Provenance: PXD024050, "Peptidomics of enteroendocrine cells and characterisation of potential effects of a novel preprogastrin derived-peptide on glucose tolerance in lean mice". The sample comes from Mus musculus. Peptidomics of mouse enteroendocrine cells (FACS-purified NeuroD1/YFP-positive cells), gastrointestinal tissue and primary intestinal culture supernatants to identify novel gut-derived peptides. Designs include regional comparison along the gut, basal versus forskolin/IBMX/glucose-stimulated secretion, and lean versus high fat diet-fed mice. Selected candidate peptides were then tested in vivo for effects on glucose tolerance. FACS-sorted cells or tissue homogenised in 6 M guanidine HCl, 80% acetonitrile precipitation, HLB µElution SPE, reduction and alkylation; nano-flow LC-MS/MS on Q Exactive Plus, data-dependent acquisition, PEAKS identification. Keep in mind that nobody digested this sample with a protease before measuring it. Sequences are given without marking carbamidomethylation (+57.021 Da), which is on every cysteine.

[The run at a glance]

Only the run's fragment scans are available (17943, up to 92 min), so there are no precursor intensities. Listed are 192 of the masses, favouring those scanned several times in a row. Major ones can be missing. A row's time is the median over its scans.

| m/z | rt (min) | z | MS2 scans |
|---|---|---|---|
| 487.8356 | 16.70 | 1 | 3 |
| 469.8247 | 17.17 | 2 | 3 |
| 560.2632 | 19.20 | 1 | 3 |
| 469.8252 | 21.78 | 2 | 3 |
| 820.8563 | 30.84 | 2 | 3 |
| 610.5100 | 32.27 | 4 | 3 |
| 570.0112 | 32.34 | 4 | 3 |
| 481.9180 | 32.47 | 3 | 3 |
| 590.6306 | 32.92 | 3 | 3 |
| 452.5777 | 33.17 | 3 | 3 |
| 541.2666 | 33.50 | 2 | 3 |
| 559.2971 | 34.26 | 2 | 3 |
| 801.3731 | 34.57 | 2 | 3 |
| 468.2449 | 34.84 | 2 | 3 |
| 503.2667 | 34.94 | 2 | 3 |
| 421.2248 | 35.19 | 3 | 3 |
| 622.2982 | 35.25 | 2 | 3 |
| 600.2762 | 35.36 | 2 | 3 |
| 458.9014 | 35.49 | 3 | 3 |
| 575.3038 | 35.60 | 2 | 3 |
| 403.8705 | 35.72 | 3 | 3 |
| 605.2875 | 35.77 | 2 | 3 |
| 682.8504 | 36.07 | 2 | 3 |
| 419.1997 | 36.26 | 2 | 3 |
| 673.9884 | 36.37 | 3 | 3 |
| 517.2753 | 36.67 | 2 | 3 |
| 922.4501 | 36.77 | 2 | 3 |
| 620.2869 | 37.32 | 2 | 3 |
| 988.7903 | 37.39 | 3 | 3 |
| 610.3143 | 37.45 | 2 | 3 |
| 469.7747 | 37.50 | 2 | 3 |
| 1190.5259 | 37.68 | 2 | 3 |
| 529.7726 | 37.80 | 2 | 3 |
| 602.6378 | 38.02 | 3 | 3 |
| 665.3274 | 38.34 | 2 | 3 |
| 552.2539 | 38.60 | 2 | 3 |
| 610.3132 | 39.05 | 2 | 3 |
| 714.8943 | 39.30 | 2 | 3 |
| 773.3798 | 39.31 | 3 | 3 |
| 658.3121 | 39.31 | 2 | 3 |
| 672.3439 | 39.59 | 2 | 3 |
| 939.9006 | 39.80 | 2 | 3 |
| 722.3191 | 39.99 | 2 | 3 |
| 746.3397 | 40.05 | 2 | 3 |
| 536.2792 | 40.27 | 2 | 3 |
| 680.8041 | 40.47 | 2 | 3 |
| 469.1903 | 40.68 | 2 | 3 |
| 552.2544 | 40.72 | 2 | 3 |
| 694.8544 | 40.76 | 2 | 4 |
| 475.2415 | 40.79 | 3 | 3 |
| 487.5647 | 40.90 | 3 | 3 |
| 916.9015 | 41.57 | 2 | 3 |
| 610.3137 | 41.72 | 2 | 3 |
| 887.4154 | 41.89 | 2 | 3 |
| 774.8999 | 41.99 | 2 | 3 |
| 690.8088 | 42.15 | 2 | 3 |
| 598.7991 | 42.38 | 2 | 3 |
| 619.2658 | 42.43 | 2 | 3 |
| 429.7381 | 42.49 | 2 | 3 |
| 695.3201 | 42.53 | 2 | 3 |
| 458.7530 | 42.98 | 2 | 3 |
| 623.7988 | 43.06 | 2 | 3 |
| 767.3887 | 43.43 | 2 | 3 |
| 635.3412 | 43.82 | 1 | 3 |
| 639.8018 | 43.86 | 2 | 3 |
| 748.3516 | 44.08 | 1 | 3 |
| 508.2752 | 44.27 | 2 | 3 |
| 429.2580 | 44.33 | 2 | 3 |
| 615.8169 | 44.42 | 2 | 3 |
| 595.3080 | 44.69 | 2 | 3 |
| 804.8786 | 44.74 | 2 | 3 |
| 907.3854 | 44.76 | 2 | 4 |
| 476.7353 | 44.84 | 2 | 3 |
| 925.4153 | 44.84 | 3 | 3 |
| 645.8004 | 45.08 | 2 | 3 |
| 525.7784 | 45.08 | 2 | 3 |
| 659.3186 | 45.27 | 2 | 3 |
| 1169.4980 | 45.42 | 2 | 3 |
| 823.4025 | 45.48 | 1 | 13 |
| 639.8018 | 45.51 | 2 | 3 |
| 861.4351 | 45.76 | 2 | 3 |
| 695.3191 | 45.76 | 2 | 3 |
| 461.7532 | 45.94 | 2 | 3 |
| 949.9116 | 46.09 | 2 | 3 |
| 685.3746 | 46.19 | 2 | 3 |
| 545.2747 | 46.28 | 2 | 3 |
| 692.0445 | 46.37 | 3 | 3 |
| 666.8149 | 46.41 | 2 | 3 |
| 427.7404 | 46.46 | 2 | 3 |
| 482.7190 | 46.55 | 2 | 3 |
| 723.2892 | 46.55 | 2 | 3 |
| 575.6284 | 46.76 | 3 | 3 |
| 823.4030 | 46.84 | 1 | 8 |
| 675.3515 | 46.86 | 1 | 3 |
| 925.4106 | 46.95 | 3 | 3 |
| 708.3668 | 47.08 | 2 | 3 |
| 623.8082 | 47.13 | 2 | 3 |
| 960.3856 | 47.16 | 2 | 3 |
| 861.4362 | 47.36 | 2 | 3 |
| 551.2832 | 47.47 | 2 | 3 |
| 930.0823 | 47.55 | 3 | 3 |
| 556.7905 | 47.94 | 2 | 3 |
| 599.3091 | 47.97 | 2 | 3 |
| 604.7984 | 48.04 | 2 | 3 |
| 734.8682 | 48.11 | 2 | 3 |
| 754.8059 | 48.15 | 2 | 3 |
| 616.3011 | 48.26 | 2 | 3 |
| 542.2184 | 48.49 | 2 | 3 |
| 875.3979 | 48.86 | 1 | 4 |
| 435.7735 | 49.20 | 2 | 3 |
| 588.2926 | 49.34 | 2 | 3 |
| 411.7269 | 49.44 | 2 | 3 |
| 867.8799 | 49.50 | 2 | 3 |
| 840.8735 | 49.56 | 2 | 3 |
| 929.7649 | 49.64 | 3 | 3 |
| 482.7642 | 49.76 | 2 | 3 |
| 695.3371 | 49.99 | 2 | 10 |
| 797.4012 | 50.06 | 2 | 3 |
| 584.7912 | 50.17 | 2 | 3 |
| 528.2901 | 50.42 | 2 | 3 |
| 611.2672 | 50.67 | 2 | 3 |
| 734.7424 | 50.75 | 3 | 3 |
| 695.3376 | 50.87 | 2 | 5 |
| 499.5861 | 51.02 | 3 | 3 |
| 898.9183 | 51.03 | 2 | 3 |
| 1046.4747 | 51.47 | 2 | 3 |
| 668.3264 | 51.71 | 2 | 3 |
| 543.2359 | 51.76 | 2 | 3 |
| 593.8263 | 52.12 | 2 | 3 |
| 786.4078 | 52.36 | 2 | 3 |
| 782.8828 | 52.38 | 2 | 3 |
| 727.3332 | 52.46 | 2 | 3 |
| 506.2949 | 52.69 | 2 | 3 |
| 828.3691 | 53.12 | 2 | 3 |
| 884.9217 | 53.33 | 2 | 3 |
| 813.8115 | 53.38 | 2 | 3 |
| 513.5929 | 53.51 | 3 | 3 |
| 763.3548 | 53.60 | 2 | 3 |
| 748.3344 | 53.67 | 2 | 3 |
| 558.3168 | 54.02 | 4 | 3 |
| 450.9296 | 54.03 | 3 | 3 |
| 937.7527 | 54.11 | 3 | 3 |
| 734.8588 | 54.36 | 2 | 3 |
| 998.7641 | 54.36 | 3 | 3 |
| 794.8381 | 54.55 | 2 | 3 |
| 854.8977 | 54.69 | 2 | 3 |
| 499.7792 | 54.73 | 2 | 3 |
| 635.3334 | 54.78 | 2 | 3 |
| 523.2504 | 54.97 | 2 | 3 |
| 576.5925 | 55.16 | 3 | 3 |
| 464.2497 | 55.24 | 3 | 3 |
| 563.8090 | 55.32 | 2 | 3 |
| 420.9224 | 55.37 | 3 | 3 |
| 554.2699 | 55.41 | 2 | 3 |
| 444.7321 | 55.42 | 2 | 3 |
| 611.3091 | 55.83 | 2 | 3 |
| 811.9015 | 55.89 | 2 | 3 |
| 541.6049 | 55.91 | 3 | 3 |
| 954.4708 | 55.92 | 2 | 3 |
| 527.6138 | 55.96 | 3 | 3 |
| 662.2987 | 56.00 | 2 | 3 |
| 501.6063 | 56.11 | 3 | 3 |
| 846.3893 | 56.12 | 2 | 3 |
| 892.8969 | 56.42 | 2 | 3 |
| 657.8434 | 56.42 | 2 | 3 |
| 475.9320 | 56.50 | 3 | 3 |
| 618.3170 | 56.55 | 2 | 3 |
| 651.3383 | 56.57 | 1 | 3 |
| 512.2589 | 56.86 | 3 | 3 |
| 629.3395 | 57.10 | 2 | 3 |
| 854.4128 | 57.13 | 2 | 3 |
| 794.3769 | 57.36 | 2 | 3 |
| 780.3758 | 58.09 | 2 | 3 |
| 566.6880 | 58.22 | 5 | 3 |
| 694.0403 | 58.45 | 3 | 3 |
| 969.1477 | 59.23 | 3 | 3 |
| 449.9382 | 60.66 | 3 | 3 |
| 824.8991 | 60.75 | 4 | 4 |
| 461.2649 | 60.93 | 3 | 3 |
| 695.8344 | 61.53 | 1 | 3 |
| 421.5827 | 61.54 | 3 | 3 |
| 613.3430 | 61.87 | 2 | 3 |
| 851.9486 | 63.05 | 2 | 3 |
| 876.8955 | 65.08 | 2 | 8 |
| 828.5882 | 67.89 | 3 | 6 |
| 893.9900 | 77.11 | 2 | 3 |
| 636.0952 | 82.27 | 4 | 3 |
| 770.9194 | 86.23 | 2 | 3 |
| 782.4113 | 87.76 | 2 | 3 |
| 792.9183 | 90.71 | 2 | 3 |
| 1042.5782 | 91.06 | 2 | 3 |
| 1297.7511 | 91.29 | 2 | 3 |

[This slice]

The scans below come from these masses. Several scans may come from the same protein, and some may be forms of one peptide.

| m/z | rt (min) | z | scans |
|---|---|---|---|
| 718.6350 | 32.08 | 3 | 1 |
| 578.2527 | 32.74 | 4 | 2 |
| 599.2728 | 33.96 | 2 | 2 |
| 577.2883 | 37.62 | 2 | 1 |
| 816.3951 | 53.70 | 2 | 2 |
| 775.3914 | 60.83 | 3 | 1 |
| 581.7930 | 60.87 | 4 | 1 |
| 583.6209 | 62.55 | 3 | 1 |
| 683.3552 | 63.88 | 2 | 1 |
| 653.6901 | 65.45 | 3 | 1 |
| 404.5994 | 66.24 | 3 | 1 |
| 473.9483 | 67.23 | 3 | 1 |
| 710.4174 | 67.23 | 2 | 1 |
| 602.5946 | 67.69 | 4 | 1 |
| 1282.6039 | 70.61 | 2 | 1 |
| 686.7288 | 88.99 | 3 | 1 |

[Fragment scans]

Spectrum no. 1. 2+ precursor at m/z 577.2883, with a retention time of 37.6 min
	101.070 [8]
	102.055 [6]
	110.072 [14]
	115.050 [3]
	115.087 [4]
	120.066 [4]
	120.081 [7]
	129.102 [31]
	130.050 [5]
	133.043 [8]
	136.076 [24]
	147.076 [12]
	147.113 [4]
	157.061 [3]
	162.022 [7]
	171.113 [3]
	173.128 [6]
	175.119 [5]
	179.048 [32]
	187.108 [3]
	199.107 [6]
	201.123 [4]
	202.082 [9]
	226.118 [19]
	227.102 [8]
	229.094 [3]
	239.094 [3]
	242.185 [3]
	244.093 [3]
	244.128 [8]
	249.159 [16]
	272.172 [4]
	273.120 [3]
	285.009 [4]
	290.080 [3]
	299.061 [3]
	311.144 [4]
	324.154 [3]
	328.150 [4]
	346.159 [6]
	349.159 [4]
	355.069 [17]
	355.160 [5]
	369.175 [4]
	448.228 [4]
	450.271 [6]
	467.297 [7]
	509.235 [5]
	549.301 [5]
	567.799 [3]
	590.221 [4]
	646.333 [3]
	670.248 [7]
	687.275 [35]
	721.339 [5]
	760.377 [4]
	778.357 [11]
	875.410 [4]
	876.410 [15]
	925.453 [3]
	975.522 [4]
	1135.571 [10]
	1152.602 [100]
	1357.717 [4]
Sequence: KLPQPPEGQC (prob. 90%)
Interpreted peaks:
y1 179.048
y5 590.221
y6 687.275
b2 242.185
b4 467.297
b9 975.522
y2-NH3 290.080
y6-NH3 670.248
b4-NH3 450.271
Imm-Q 101.070
Imm-E 102.055
Imm-C(cam) 133.043

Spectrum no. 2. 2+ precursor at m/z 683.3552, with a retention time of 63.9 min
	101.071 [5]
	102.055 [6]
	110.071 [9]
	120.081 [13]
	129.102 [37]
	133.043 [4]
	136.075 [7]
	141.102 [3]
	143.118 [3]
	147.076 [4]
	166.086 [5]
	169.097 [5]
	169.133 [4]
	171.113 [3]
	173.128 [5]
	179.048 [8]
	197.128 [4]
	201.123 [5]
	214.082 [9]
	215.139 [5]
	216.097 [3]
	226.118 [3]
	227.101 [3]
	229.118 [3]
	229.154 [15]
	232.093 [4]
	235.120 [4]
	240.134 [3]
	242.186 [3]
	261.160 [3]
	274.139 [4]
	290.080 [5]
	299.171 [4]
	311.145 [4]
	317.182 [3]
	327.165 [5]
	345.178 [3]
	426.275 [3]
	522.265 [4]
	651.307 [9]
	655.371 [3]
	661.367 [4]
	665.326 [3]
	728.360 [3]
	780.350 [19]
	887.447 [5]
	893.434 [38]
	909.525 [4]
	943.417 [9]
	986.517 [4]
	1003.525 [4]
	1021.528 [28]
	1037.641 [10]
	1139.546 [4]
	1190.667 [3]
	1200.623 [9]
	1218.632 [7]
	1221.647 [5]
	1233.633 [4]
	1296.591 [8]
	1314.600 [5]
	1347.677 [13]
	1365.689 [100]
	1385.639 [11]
Sequence: GSSLKIEERAEF (prob. 99%)
Interpreted peaks:
y1 166.086
y4 522.265
y5 651.307
y6 780.350
y7 893.434
y8 1021.528
y10 1221.647
b3 232.093
b4 345.178
b11 1200.623
y8-H2O 1003.525
b3-H2O 214.082
b4-H2O 327.165
a4 317.182
p 1365.689
Imm-E 102.055
Imm-F 120.081

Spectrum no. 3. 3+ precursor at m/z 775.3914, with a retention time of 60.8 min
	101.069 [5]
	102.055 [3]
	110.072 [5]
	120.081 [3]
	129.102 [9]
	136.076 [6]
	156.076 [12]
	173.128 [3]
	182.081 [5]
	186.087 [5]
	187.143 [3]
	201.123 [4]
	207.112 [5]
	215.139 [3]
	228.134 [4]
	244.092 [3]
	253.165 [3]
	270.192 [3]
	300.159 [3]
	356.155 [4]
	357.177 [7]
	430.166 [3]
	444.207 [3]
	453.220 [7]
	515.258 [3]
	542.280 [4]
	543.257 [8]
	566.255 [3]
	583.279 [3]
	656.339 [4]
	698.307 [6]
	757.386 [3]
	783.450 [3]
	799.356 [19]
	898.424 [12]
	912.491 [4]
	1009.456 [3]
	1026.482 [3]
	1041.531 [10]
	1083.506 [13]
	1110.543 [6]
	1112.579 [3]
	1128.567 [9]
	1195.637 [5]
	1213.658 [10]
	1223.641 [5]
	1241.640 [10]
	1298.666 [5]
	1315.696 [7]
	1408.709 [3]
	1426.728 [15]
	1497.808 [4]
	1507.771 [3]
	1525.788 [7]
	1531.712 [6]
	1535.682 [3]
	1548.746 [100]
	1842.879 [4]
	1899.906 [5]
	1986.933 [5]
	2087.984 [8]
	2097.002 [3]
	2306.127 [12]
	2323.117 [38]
Sequence: LRQKQEEESLGQVTDQVEAH (prob. 99%)
Interpreted peaks:
y1 156.076
y3 356.155
y5 583.279
y6 698.307
y7 799.356
y8 898.424
y9 1026.482
y10 1083.506
b2 270.192
b6 783.450
b7 912.491
b8 1041.531
b9 1128.567
b10 1241.640
b11 1298.666
b12 1426.728
b13 1525.788
y5-NH3 566.255
y9-NH3 1009.456
b2-NH3 253.165
b9-H2O 1110.543
b10-H2O 1223.641
b12-H2O 1408.709
b13-H2O 1507.771
internal QVE 357.177
internal QVTD 444.207
Imm-E 102.055
Imm-H 110.072

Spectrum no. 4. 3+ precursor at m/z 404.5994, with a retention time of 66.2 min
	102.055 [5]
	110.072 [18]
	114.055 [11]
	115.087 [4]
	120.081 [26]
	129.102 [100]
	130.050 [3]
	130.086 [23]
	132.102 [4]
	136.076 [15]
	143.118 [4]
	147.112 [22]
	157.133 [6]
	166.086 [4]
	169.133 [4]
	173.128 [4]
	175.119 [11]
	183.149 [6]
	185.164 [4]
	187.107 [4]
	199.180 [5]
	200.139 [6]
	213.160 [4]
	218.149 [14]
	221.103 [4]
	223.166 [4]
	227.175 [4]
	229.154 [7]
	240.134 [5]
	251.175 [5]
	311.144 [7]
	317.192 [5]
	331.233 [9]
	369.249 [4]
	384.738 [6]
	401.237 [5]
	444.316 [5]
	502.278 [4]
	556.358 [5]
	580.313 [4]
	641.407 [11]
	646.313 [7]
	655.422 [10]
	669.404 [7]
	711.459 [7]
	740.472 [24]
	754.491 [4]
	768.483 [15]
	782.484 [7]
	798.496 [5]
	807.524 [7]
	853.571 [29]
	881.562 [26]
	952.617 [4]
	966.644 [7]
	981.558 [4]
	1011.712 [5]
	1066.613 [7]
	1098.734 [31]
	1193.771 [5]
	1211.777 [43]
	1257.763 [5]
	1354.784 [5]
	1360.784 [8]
Sequence: [Acetyl]-ASKRALVILAK (prob. 99%)
Interpreted peaks:
y1 147.112
y2 218.149
y3 331.233
y4 444.316
y9 1011.712
y10 1098.734
b1 114.055
b6 669.404
b7++ 384.738
b8 881.562
y1-H2O 129.102
y1-NH3 130.086
y2-H2O 200.139
a6 641.407
p 1211.777

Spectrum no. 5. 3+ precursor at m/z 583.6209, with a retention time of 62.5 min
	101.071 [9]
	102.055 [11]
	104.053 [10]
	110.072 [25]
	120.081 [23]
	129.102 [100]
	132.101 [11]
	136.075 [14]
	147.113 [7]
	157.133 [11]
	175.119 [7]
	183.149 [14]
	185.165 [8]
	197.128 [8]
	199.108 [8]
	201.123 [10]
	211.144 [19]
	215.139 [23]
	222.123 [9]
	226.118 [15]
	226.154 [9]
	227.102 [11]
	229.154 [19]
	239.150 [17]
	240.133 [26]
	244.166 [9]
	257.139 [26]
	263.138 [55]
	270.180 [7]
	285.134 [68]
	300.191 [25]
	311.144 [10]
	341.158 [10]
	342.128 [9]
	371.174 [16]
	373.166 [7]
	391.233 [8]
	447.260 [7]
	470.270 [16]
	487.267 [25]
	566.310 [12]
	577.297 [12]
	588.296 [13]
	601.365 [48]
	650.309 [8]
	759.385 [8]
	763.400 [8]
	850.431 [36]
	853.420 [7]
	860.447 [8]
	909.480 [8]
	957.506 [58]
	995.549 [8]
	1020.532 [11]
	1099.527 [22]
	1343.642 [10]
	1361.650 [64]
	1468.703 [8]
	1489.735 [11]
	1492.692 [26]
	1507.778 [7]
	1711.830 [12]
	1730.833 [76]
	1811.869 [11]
Sequence: QKMPEDGLSEDKKPF (prob. 99%)
Interpreted peaks:
y2 263.138
y3 391.233
y6 763.400
y7 850.431
y9 1020.532
y12 1361.650
y13 1492.692
y12-H2O 1343.642
b2-H2O 239.150
b2-NH3 240.133
b2-H2O++ 120.081
b3-NH3 371.174
b13-H2O 1468.703
a1 101.071
internal PED 342.128
Imm-E 102.055
Imm-M 104.053

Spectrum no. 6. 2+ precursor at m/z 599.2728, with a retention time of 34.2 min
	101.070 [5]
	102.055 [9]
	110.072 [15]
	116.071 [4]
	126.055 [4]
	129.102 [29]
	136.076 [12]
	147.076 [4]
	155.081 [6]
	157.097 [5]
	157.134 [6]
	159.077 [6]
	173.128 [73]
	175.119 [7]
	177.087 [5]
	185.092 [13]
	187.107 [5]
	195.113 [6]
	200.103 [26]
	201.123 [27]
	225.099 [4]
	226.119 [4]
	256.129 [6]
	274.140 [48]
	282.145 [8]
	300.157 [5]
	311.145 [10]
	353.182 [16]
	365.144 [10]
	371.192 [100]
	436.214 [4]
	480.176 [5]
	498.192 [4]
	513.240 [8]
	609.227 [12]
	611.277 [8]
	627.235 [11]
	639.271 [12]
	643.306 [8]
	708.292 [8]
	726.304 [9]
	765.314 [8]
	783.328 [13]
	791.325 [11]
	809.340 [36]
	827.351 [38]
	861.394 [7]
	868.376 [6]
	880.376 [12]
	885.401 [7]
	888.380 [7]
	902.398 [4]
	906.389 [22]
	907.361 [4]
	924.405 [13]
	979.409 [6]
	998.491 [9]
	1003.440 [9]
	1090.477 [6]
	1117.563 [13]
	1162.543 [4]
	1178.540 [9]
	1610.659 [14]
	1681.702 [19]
Sequence: SLEGDHSTPPSA (prob. 99%)
Interpreted peaks:
y2 177.087
y3 274.140
y4 371.192
y9 868.376
b2 201.123
b6 639.271
b7 726.304
b8 827.351
b9 924.405
y2-H2O 159.077
y3-H2O 256.129
y4-H2O 353.182
y10-H2O 979.409
b7-H2O 708.292
b8-H2O 809.340
b9-H2O 906.389
b10-H2O 1003.440
b11-H2O 1090.477
a2 173.128
a6 611.277
internal PS-CO 157.097
internal PS 185.092
internal PP 195.113
internal HS 225.099
internal PPS 282.145
internal LEG 300.157
Imm-E 102.055
Imm-H 110.072

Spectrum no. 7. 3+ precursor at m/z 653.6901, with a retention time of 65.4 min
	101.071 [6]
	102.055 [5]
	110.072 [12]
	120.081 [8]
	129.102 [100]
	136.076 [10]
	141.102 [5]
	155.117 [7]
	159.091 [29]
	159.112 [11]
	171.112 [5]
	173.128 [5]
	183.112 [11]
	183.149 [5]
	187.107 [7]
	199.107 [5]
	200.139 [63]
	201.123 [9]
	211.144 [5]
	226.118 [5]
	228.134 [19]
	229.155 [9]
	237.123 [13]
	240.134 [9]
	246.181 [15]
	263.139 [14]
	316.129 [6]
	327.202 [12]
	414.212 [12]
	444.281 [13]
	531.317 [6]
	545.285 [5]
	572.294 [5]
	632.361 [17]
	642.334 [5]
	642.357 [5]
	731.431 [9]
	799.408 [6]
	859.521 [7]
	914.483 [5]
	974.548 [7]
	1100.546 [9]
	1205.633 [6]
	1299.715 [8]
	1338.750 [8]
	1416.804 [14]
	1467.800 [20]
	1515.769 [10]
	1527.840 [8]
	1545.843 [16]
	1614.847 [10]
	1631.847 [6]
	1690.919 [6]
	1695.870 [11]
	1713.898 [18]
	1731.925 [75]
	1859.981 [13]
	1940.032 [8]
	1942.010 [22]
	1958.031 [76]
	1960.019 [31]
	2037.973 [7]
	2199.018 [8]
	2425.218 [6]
Sequence: NLWEKQSVDKVTSPTKV (prob. 99%)
Interpreted peaks:
y2 246.181
y4 444.281
y5 531.317
y6 632.361
y7 731.431
y8 859.521
y9 974.548
y13 1416.804
y14 1545.843
y15 1731.925
b2 228.134
b3 414.212
b6 799.408
b9 1100.546
b13 1515.769
b15 1713.898
y2-NH3 229.155
y14-H2O 1527.840
y16-NH3++ 914.483
b15-H2O 1695.870
a2 200.139
internal SV-CO 159.112
internal PT-CO 171.112
internal VT-CO 173.128
internal VT-H2O 183.112
internal SV 187.107
internal PT 199.107
internal VT 201.123
internal WE 316.129
internal PTK 327.202
Imm-Q 101.071
Imm-E 102.055
Imm-W 159.091

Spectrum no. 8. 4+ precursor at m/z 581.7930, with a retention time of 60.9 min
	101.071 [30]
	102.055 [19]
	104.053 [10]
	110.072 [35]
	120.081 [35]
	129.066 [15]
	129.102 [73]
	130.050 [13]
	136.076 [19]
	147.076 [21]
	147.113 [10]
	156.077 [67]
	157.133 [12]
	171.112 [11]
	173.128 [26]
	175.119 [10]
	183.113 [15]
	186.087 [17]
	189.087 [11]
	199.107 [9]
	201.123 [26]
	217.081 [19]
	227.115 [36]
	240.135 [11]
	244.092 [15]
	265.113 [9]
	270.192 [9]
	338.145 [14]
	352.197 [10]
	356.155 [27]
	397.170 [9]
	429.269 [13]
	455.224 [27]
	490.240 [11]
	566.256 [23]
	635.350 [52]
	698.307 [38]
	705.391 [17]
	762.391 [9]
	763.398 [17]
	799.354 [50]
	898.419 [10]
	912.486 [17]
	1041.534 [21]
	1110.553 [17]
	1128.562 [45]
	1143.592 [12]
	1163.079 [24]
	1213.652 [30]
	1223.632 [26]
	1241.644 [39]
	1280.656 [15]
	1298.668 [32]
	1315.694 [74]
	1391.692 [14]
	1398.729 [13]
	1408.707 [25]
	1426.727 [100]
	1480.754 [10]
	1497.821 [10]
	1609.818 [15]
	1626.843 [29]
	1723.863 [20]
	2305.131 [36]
The same neutral mass as scan 3, in a different charge state and at about the same time. Shared peaks include that scan's b10, b11, b12, y1, y3, y6, y7 and y8.
Sequence: LRQKQEEESLGQVTDQVEAH (prob. 99%)
Interpreted peaks:
y1 156.077
y2 227.115
y3 356.155
y4 455.224
y6 698.307
y7 799.354
y8 898.419
b2 270.192
b7 912.486
b8 1041.534
b9 1128.562
b10 1241.644
b11 1298.668
b12 1426.727
b13++ 763.398
b14 1626.843
y3-H2O 338.145
y5-NH3 566.256
b9-H2O 1110.553
b10-H2O 1223.632
b11-H2O 1280.656
b12-H2O 1408.707
b14-NH3 1609.818
b15-H2O 1723.863
a10 1213.652
a12 1398.729
internal LG 171.112
internal SL-CO 173.128
internal SL-H2O 183.113
internal GQ 186.087
internal ES-CO 189.087
internal SL 201.123
internal ES 217.081
internal DQ 244.092
Imm-Q 101.071
Imm-E 102.055
Imm-H 110.072

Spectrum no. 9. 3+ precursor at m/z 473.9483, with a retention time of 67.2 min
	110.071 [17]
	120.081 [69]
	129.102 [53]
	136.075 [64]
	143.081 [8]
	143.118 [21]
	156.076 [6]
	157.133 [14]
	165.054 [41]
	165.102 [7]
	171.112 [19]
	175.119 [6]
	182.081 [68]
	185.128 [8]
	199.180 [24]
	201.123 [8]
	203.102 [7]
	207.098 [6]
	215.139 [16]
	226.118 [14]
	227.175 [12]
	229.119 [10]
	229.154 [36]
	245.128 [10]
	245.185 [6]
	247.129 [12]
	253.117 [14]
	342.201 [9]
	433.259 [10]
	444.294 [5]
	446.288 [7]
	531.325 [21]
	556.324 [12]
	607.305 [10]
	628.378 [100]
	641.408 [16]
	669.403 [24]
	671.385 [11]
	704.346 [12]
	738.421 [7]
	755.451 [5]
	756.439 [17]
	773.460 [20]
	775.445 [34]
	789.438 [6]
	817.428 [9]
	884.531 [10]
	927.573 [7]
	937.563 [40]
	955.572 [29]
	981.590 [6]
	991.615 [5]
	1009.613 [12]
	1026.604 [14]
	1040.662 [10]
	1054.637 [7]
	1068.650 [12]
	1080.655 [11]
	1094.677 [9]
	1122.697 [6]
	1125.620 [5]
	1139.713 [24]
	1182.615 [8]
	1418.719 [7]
Sequence: AIRQSISKALVAY (prob. 99%)
Interpreted peaks:
y1 182.081
y2 253.117
b2 185.128
b5 556.324
b6 669.403
b7 756.439
b8 884.531
b9 955.572
b10 1068.650
b7-H2O 738.421
b9-H2O 937.563
a2 157.133
a6 641.408
a9 927.573
a10 1040.662
Imm-Y 136.075

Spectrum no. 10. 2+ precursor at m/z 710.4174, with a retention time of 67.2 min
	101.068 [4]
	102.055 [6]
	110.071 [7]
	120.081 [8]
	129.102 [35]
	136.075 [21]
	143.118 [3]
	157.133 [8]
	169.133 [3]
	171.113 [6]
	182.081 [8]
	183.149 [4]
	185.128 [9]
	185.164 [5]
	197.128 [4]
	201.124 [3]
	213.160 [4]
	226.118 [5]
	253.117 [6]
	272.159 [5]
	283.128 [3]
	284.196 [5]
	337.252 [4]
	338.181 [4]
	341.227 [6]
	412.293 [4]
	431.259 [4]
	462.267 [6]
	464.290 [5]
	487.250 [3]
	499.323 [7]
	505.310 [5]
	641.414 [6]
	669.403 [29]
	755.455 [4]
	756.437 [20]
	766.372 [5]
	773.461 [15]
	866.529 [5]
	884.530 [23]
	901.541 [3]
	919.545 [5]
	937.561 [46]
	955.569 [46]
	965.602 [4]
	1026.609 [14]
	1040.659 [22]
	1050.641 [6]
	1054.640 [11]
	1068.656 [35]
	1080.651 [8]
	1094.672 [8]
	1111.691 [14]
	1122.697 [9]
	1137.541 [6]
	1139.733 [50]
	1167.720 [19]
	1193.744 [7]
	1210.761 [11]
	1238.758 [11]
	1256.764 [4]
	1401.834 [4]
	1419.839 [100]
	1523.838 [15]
Same neutral mass as scan 9, at another charge and at about the same time. Shared peaks include that scan's b2, b6, b7, b8, b9, b10, y1 and y2.
Sequence: AIRQSISKALVAY (prob. 99%)
Interpreted peaks:
y1 182.081
y2 253.117
b2 185.128
b3 341.227
b6 669.403
b7 756.437
b8 884.530
b9 955.569
b10 1068.656
b11 1167.720
b12 1238.758
b9-H2O 937.561
b10-H2O 1050.641
a2 157.133
a10 1040.659
a12 1210.761
p 1419.839
internal ALV 284.196
internal KALV 412.293
Imm-Y 136.075

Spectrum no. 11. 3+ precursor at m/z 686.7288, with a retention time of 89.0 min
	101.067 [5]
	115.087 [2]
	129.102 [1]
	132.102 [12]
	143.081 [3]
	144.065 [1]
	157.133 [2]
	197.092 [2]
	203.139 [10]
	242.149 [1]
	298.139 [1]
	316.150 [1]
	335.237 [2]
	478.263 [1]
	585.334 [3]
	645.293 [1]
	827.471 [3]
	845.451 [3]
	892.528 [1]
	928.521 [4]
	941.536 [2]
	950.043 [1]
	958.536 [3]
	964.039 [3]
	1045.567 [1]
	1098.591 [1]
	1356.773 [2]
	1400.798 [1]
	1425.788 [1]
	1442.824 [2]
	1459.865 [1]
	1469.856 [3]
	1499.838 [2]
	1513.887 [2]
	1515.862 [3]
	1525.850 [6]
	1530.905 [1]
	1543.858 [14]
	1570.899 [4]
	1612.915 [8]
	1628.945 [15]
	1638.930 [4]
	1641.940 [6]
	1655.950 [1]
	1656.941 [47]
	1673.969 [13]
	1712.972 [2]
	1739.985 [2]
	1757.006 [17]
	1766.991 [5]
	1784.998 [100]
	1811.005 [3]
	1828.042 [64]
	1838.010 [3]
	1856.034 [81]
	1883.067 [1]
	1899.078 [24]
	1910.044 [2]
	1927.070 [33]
Sequence: [Acetyl]-TATLRPYLSAVRATLQAAL (prob. 99%)
Interpreted peaks:
y1 132.102
y2 203.139
b1 144.065
b3 316.150
b5 585.334
b7 845.451
b8 958.536
b9 1045.567
b14 1543.858
b15 1656.941
b16 1784.998
b17 1856.034
b17++ 928.521
b18 1927.070
b18++ 964.039
y15-NH3 1612.915
b2-H2O 197.092
b3-H2O 298.139
b10-H2O 1098.591
b13-NH3 1425.788
b14-H2O 1525.850
b15-H2O 1638.930
b16-H2O 1766.991
b17-H2O 1838.010
b18-NH3 1910.044
a14 1515.862
a15 1628.945
a16 1757.006
a17 1828.042
a18 1899.078
internal AA-CO 115.087
internal AA 143.081
internal LQ 242.149

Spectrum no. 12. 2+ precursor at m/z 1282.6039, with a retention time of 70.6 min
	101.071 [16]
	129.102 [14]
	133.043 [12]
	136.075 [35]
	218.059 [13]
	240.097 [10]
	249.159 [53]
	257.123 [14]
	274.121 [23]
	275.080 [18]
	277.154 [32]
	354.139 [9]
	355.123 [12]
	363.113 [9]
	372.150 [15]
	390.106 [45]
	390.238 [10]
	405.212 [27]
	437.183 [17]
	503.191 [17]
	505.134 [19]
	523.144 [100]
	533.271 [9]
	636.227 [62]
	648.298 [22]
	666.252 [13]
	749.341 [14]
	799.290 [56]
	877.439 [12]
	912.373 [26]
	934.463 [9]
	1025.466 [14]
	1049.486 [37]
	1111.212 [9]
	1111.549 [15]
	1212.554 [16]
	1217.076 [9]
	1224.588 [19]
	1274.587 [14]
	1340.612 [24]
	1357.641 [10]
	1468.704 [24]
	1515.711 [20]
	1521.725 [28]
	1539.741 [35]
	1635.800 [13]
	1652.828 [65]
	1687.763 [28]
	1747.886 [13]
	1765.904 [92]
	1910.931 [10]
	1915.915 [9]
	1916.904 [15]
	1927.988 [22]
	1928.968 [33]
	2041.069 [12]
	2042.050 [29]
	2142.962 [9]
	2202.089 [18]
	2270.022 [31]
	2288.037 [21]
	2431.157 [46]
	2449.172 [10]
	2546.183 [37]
Sequence: YIQQDTKGDYQKALLYLCGGDD (prob. 99%)
Interpreted peaks:
y4 363.113
y5 523.144
y6 636.227
y7 799.290
y8 912.373
y9 1025.466
y11 1224.588
y13 1515.711
y15 1687.763
y17 1916.904
y20 2288.037
b2 277.154
b3 405.212
b4 533.271
b5 648.298
b6 749.341
b7 877.439
b8 934.463
b9 1049.486
b10 1212.554
b11 1340.612
b12 1468.704
b13 1539.741
b14 1652.828
b15 1765.904
b16 1928.968
b17 2042.050
b18 2202.089
b21 2431.157
y5-H2O 505.134
y19-NH3 2142.962
y20-H2O 2270.022
b13-H2O 1521.725
b14-NH3 1635.800
b15-H2O 1747.886
a2 249.159
internal CG 218.059
internal QQ 257.123
internal LC 274.121
internal CGG 275.080
internal QQD 372.150
internal CGGD 390.106
internal LLY 390.238
internal YLC 437.183
Imm-Q 101.071
Imm-C(cam) 133.043
Imm-Y 136.075

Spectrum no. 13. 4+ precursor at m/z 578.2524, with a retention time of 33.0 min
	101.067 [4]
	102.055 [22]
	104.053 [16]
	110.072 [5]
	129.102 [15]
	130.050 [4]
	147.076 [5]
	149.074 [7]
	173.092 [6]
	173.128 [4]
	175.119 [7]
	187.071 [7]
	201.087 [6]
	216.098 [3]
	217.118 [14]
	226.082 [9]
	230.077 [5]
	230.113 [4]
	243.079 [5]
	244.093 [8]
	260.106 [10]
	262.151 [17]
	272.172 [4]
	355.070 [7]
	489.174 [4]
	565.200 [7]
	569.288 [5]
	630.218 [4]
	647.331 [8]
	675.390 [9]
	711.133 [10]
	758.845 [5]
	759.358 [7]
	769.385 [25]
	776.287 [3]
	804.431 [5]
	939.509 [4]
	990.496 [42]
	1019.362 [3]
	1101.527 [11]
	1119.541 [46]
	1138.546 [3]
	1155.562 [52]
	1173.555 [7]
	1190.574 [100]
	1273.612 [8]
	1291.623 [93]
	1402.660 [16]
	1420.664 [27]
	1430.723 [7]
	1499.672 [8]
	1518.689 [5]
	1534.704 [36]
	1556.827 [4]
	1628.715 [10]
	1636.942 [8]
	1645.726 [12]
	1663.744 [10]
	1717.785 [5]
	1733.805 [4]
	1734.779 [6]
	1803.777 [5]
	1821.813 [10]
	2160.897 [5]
Sequence: MQNDSAENETAEGEEKRESR (prob. 99%)
Interpreted peaks:
y1 175.119
y2 262.151
y5 675.390
y6 804.431
y8 990.496
y9 1119.541
y10 1190.574
y11 1291.623
y12 1420.664
y13 1534.704
y14 1663.744
y15 1734.779
y16 1821.813
b2 260.106
b4 489.174
b7 776.287
b9 1019.362
y9-H2O 1101.527
y10-NH3 1173.555
y11-H2O 1273.612
y12-H2O 1402.660
y13-H2O++ 758.845
y14-H2O 1645.726
b2-NH3 243.079
b6-NH3 630.218
internal TA 173.092
internal EG 187.071
internal AE 201.087
internal EN-CO 216.098
internal EN-H2O 226.082
internal ND 230.077
internal EN 244.093
Imm-E 102.055
Imm-M 104.053

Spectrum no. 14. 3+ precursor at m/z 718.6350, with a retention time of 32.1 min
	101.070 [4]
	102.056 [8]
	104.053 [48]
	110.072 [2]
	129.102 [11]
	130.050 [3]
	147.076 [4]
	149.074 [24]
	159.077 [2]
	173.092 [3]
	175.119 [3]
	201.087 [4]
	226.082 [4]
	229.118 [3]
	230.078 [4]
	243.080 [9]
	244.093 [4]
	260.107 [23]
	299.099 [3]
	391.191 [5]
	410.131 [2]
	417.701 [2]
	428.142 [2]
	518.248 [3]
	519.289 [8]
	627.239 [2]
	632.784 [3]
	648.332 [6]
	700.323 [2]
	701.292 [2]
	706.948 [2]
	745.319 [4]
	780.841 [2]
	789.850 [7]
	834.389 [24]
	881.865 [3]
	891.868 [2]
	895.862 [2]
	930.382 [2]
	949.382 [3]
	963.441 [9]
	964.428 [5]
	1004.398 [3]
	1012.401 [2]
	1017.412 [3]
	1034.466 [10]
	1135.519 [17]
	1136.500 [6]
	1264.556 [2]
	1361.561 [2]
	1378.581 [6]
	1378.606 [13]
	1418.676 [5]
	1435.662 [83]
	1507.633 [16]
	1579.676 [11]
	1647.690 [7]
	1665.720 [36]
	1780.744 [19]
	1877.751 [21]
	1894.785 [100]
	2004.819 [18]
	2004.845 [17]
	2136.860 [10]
Relative to scan 13, this peptide measures about 156.10 Da lighter. Shared peaks include scan 13's b2. Moved by the same mass: that scan's y5 to 519.289 (y4 here), y6 to 648.332 (y5 here), y8 to 834.389 (y7 here), y9 to 963.441 (y8 here), y10 to 1034.466 (y9 here).
Sequence: MQNDSAENETAEGEEKRES (prob. 99%)
Interpreted peaks:
y3 391.191
y4 519.289
y5 648.332
y7 834.389
y7++ 417.701
y8 963.441
y9 1034.466
y10 1135.519
y11 1264.556
y11++ 632.784
y12 1378.606
y13 1507.633
y14++ 789.850
y15 1665.720
y16 1780.744
y17 1894.785
b2 260.107
y12-NH3 1361.561
y13-H2O++ 745.319
y14-H2O++ 780.841
y15-H2O 1647.690
y16-H2O++ 881.865
y17-NH3 1877.751
y18-H2O 2004.845
b2-NH3 243.080
internal SA 159.077
internal TA 173.092
internal AE 201.087
internal EN-H2O 226.082
internal ND 230.078
internal EN 244.093
Imm-Q 101.070
Imm-E 102.056
Imm-M 104.053

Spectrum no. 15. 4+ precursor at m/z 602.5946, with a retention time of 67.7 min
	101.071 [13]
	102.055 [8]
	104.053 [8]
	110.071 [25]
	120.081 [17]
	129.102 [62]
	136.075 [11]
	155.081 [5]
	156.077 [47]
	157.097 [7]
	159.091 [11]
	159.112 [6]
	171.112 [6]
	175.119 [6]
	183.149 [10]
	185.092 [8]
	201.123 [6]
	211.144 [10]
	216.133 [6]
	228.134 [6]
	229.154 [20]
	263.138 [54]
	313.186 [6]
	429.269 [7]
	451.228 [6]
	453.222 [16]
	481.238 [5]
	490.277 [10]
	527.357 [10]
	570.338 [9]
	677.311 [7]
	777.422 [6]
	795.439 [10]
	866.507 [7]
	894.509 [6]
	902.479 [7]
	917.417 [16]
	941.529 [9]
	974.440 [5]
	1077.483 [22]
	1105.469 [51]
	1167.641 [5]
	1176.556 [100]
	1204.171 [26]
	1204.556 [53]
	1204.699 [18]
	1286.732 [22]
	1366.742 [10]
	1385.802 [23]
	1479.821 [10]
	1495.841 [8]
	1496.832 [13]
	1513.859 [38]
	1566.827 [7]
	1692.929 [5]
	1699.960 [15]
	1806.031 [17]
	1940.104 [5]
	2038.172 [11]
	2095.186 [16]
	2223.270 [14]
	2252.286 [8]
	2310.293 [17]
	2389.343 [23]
Sequence: PSKGPLQSVQVFGRKKTATAVAH (prob. 99%)
Interpreted peaks:
y1 156.077
y11++ 570.338
y12 1286.732
y13 1385.802
y14 1513.859
y16 1699.960
y19 2038.172
y20 2095.186
y21 2223.270
y22 2310.293
b2 185.092
b3 313.186
b3++ 157.097
b8 795.439
b9 894.509
b22 2252.286
y14-H2O 1495.841
y14-NH3 1496.832
b8-H2O 777.422
a9 866.507
Imm-Q 101.071
Imm-H 110.071
Imm-F 120.081

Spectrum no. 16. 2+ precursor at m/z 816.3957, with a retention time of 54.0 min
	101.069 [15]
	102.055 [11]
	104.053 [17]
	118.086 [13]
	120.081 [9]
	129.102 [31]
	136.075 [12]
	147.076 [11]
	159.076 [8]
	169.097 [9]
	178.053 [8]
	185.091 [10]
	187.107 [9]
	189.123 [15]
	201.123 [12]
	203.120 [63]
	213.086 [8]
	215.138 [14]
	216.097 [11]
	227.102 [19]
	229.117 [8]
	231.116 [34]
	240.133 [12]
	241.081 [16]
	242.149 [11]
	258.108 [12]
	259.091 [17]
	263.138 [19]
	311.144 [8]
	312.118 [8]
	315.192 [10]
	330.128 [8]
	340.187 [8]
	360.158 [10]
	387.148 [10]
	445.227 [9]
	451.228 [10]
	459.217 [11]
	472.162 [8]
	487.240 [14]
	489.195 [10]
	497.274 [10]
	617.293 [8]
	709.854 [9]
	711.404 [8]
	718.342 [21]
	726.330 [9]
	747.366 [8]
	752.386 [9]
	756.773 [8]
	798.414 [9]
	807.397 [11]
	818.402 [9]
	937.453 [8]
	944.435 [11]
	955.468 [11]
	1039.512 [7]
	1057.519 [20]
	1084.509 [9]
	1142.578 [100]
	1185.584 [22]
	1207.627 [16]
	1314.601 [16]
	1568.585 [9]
Sequence: MVEEKTPEIQEEAV (prob. 99%)
Interpreted peaks:
y1 118.086
y2 189.123
b2 231.116
b3 360.158
b4 489.195
b5 617.293
b6 718.342
b8 944.435
b9 1057.519
b10 1185.584
b9-H2O 1039.512
a2 203.120
internal EEA-H2O 312.118
internal EEA 330.128
internal PEI 340.187
internal QEE 387.148
internal PEIQEE 726.330
Imm-E 102.055
Imm-M 104.053

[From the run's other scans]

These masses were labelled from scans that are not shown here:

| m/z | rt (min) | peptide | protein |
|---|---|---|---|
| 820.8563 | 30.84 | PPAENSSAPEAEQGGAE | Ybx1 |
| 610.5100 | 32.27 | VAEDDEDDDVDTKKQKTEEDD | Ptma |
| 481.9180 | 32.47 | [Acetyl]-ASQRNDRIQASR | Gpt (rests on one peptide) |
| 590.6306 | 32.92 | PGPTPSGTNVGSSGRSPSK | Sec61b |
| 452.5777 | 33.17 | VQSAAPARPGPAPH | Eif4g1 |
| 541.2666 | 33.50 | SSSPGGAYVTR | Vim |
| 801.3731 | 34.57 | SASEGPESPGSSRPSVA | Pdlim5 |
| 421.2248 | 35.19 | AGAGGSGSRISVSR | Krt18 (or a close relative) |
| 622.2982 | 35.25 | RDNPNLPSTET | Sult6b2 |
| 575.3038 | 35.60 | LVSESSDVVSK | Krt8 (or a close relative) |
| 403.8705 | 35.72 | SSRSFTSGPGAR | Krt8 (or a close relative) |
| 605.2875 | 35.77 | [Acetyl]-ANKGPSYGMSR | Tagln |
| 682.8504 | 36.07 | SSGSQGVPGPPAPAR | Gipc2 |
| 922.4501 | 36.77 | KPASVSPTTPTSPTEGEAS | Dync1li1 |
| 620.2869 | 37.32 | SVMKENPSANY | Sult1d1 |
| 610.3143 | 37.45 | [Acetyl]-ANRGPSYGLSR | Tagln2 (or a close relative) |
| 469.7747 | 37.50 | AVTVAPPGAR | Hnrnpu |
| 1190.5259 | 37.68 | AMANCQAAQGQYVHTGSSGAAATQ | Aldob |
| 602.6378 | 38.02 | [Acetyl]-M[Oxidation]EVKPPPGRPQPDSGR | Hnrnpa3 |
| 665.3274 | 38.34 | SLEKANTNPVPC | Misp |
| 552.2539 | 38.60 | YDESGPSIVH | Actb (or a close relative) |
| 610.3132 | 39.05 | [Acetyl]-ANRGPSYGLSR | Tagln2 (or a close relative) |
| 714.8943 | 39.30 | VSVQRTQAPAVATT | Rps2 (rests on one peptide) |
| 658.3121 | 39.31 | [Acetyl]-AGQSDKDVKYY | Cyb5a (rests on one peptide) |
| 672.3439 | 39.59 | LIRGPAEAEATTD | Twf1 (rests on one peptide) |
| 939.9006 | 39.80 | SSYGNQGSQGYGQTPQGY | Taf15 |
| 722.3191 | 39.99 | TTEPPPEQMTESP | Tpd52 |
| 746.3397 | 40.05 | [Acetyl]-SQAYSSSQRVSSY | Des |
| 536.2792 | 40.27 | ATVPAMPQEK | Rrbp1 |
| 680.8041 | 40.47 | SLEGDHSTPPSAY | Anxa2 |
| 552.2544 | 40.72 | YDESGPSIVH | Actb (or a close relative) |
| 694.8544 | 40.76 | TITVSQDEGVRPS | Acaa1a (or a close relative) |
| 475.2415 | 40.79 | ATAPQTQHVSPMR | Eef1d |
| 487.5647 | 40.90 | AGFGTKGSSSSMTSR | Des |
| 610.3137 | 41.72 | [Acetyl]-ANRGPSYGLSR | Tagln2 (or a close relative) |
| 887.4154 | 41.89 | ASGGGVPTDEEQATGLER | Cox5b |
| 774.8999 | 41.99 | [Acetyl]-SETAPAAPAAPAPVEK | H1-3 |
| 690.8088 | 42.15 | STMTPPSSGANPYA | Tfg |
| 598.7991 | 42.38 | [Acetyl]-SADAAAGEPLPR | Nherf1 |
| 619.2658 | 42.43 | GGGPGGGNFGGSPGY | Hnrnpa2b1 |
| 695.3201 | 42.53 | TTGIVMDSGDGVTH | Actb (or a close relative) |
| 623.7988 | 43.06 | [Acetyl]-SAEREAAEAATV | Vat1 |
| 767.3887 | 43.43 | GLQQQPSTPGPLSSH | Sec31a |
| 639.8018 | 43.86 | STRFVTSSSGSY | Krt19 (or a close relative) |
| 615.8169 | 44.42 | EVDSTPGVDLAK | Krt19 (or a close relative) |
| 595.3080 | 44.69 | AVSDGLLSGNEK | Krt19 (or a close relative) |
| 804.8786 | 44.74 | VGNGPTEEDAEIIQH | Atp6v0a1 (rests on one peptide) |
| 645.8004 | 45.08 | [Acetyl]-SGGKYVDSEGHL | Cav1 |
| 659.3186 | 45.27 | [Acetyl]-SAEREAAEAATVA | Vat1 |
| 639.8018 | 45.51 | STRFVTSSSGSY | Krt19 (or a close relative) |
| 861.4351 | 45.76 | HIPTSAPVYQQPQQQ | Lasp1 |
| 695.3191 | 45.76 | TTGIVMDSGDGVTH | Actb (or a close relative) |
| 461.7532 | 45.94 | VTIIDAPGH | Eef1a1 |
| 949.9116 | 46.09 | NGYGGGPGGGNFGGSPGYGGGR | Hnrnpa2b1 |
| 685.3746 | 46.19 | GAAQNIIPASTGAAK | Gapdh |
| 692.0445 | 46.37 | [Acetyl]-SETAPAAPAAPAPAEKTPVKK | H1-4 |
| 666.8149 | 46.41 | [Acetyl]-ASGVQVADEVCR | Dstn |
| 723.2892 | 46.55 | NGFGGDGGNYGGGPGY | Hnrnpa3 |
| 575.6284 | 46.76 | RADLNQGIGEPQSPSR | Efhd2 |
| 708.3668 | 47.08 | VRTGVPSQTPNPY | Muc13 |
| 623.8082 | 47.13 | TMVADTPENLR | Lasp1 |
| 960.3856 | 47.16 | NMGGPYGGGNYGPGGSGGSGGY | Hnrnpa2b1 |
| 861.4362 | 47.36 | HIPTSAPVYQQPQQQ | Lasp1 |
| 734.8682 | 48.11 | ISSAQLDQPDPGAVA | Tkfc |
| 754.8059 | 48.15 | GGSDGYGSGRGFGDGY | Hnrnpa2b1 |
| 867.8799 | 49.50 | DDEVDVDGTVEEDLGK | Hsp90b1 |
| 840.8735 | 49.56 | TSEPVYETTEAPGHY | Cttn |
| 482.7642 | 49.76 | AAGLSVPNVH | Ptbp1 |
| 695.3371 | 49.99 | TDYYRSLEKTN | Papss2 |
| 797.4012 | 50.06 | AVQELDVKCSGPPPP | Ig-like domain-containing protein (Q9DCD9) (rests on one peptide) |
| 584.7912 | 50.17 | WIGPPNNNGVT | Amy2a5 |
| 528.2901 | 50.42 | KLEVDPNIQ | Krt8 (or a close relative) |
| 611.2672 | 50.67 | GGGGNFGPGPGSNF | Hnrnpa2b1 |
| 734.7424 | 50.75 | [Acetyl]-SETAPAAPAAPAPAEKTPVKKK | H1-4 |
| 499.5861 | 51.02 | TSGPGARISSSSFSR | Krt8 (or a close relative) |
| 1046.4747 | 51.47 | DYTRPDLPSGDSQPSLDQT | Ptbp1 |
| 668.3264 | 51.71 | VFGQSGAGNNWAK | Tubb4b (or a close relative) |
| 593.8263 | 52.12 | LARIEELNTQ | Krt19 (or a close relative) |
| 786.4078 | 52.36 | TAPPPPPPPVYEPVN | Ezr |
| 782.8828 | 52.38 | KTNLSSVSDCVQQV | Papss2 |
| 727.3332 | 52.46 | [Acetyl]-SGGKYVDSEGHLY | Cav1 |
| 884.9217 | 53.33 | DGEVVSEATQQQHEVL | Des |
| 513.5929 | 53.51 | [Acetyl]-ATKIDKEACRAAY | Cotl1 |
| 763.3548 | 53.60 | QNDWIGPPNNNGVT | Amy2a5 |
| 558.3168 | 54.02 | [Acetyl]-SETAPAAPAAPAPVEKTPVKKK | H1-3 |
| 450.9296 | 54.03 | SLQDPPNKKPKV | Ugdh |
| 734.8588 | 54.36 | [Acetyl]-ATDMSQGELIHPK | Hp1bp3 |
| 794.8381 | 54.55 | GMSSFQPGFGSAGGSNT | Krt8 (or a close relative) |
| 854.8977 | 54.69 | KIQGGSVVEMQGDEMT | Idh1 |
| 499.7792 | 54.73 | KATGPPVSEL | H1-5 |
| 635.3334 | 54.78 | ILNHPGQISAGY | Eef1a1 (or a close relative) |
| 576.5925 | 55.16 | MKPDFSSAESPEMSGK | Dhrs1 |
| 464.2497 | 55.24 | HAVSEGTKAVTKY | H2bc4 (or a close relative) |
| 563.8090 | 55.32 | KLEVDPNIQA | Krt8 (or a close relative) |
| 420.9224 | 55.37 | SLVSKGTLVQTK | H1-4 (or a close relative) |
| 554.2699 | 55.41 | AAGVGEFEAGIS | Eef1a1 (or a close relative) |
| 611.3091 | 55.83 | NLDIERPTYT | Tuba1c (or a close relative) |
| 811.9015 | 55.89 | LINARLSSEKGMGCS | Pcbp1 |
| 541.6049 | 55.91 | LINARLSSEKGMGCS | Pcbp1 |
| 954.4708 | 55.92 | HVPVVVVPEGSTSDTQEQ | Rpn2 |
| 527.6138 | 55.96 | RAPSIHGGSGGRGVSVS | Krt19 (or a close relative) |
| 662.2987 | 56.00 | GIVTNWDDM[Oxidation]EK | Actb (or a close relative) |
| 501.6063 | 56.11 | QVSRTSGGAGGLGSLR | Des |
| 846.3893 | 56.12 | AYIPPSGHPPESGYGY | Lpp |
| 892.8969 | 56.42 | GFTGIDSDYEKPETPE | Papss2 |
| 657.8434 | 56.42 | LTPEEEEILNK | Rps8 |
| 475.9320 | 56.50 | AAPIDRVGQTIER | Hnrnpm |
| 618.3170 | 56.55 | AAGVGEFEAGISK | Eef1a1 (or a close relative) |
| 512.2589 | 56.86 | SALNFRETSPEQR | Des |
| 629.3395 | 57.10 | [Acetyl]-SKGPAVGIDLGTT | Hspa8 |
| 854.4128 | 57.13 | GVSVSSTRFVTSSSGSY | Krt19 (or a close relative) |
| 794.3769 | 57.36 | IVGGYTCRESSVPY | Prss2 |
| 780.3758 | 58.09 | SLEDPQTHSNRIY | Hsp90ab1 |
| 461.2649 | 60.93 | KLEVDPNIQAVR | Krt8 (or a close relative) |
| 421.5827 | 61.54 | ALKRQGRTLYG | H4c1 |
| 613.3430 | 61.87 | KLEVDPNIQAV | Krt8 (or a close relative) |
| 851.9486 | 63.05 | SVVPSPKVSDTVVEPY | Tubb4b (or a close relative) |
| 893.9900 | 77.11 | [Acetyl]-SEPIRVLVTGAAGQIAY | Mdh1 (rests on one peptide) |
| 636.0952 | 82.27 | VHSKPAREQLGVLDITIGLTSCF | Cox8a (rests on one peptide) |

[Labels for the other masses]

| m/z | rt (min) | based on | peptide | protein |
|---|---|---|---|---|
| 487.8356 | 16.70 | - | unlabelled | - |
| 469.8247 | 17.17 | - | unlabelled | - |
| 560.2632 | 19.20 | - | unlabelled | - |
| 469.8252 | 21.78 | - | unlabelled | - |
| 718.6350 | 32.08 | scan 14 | MQNDSAENETAEGEEKRES | Cald1 |
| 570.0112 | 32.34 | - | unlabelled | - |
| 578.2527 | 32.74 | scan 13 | MQNDSAENETAEGEEKRESR | Cald1 |
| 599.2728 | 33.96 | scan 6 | SLEGDHSTPPSA | Anxa2 |
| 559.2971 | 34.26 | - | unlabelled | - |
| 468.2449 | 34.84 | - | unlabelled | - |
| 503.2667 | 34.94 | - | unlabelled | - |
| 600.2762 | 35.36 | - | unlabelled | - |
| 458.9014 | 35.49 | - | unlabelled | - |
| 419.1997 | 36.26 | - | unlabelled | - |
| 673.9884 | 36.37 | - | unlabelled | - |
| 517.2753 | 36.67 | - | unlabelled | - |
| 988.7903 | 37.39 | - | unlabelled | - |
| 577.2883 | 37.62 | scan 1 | KLPQPPEGQC | Ube2v1 |
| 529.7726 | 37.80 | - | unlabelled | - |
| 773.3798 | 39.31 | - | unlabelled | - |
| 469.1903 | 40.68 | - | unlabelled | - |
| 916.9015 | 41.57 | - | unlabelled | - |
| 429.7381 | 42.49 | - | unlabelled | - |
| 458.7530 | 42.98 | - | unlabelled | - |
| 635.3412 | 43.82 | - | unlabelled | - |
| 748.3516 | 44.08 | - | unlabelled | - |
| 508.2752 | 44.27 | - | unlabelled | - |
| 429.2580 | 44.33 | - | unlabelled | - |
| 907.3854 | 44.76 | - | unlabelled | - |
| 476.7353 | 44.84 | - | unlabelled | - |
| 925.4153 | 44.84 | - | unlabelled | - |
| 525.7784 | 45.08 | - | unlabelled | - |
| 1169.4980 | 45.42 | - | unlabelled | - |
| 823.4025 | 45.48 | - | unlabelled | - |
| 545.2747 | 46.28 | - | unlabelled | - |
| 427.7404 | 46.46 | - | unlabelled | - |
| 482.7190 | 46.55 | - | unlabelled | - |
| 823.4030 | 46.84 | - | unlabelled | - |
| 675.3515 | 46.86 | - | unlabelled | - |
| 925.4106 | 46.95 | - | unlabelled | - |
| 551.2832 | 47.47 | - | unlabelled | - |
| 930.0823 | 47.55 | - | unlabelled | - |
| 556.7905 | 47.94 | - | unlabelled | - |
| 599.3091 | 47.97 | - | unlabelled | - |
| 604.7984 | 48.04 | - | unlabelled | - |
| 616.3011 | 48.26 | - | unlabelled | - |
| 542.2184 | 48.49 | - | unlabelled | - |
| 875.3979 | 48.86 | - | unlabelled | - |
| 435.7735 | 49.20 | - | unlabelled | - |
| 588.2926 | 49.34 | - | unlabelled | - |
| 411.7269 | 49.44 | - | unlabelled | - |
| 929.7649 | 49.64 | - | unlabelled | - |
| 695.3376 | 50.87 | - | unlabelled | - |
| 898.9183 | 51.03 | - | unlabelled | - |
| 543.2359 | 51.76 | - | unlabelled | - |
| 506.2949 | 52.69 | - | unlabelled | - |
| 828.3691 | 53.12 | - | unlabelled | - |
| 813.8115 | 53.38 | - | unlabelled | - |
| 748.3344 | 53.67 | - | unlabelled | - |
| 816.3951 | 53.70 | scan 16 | MVEEKTPEIQEEAV | Cald1 |
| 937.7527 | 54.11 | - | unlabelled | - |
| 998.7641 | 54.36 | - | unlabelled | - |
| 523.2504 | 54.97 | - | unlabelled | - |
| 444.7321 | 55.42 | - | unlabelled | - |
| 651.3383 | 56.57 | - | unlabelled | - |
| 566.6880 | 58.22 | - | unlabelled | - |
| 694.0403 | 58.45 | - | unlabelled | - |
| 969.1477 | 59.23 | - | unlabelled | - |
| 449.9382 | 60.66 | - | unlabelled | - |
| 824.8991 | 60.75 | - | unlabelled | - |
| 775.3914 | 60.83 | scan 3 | LRQKQEEESLGQVTDQVEAH | Cald1 |
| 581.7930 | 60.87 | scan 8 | LRQKQEEESLGQVTDQVEAH | Cald1 |
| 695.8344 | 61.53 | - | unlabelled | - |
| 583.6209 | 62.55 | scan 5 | QKMPEDGLSEDKKPF | Cald1 |
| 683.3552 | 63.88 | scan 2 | GSSLKIEERAEF | Cald1 |
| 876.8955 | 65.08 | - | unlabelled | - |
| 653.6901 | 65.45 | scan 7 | NLWEKQSVDKVTSPTKV | Cald1 |
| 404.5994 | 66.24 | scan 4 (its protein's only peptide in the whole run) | [Acetyl]-ASKRALVILAK | Park7 (rests on one peptide) |
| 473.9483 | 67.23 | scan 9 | AIRQSISKALVAY | Rps16 |
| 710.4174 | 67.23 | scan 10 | AIRQSISKALVAY | Rps16 |
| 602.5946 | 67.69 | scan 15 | PSKGPLQSVQVFGRKKTATAVAH | Rps16 |
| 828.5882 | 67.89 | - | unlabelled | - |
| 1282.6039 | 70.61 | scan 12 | YIQQDTKGDYQKALLYLCGGDD | Anxa2 |
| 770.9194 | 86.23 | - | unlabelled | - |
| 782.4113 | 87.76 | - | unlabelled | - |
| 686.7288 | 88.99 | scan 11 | [Acetyl]-TATLRPYLSAVRATLQAAL | Arpc4 |
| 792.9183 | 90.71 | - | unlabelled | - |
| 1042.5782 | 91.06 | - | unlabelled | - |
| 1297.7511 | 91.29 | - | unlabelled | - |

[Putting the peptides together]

- Scans 2, 3, 5, 7, 8, 13, 14 and 16: 7 peptides of Caldesmon 1 (Cald1, E9QA15). These scans cover residues 50-69, 137-156, 209-222, 596-610, 617-628 and 752-768 of its 768 residues.
- Scans 6 and 12: 2 peptides of Annexin A2 (Anxa2, P07356). These scans cover residues 12-23 and 318-339 of its 339 residues.
- Scans 9, 10 and 15: 2 peptides of Small ribosomal subunit protein uS9 (Rps16, P14131). These scans cover residues 2-24 and 83-95 of its 146 residues.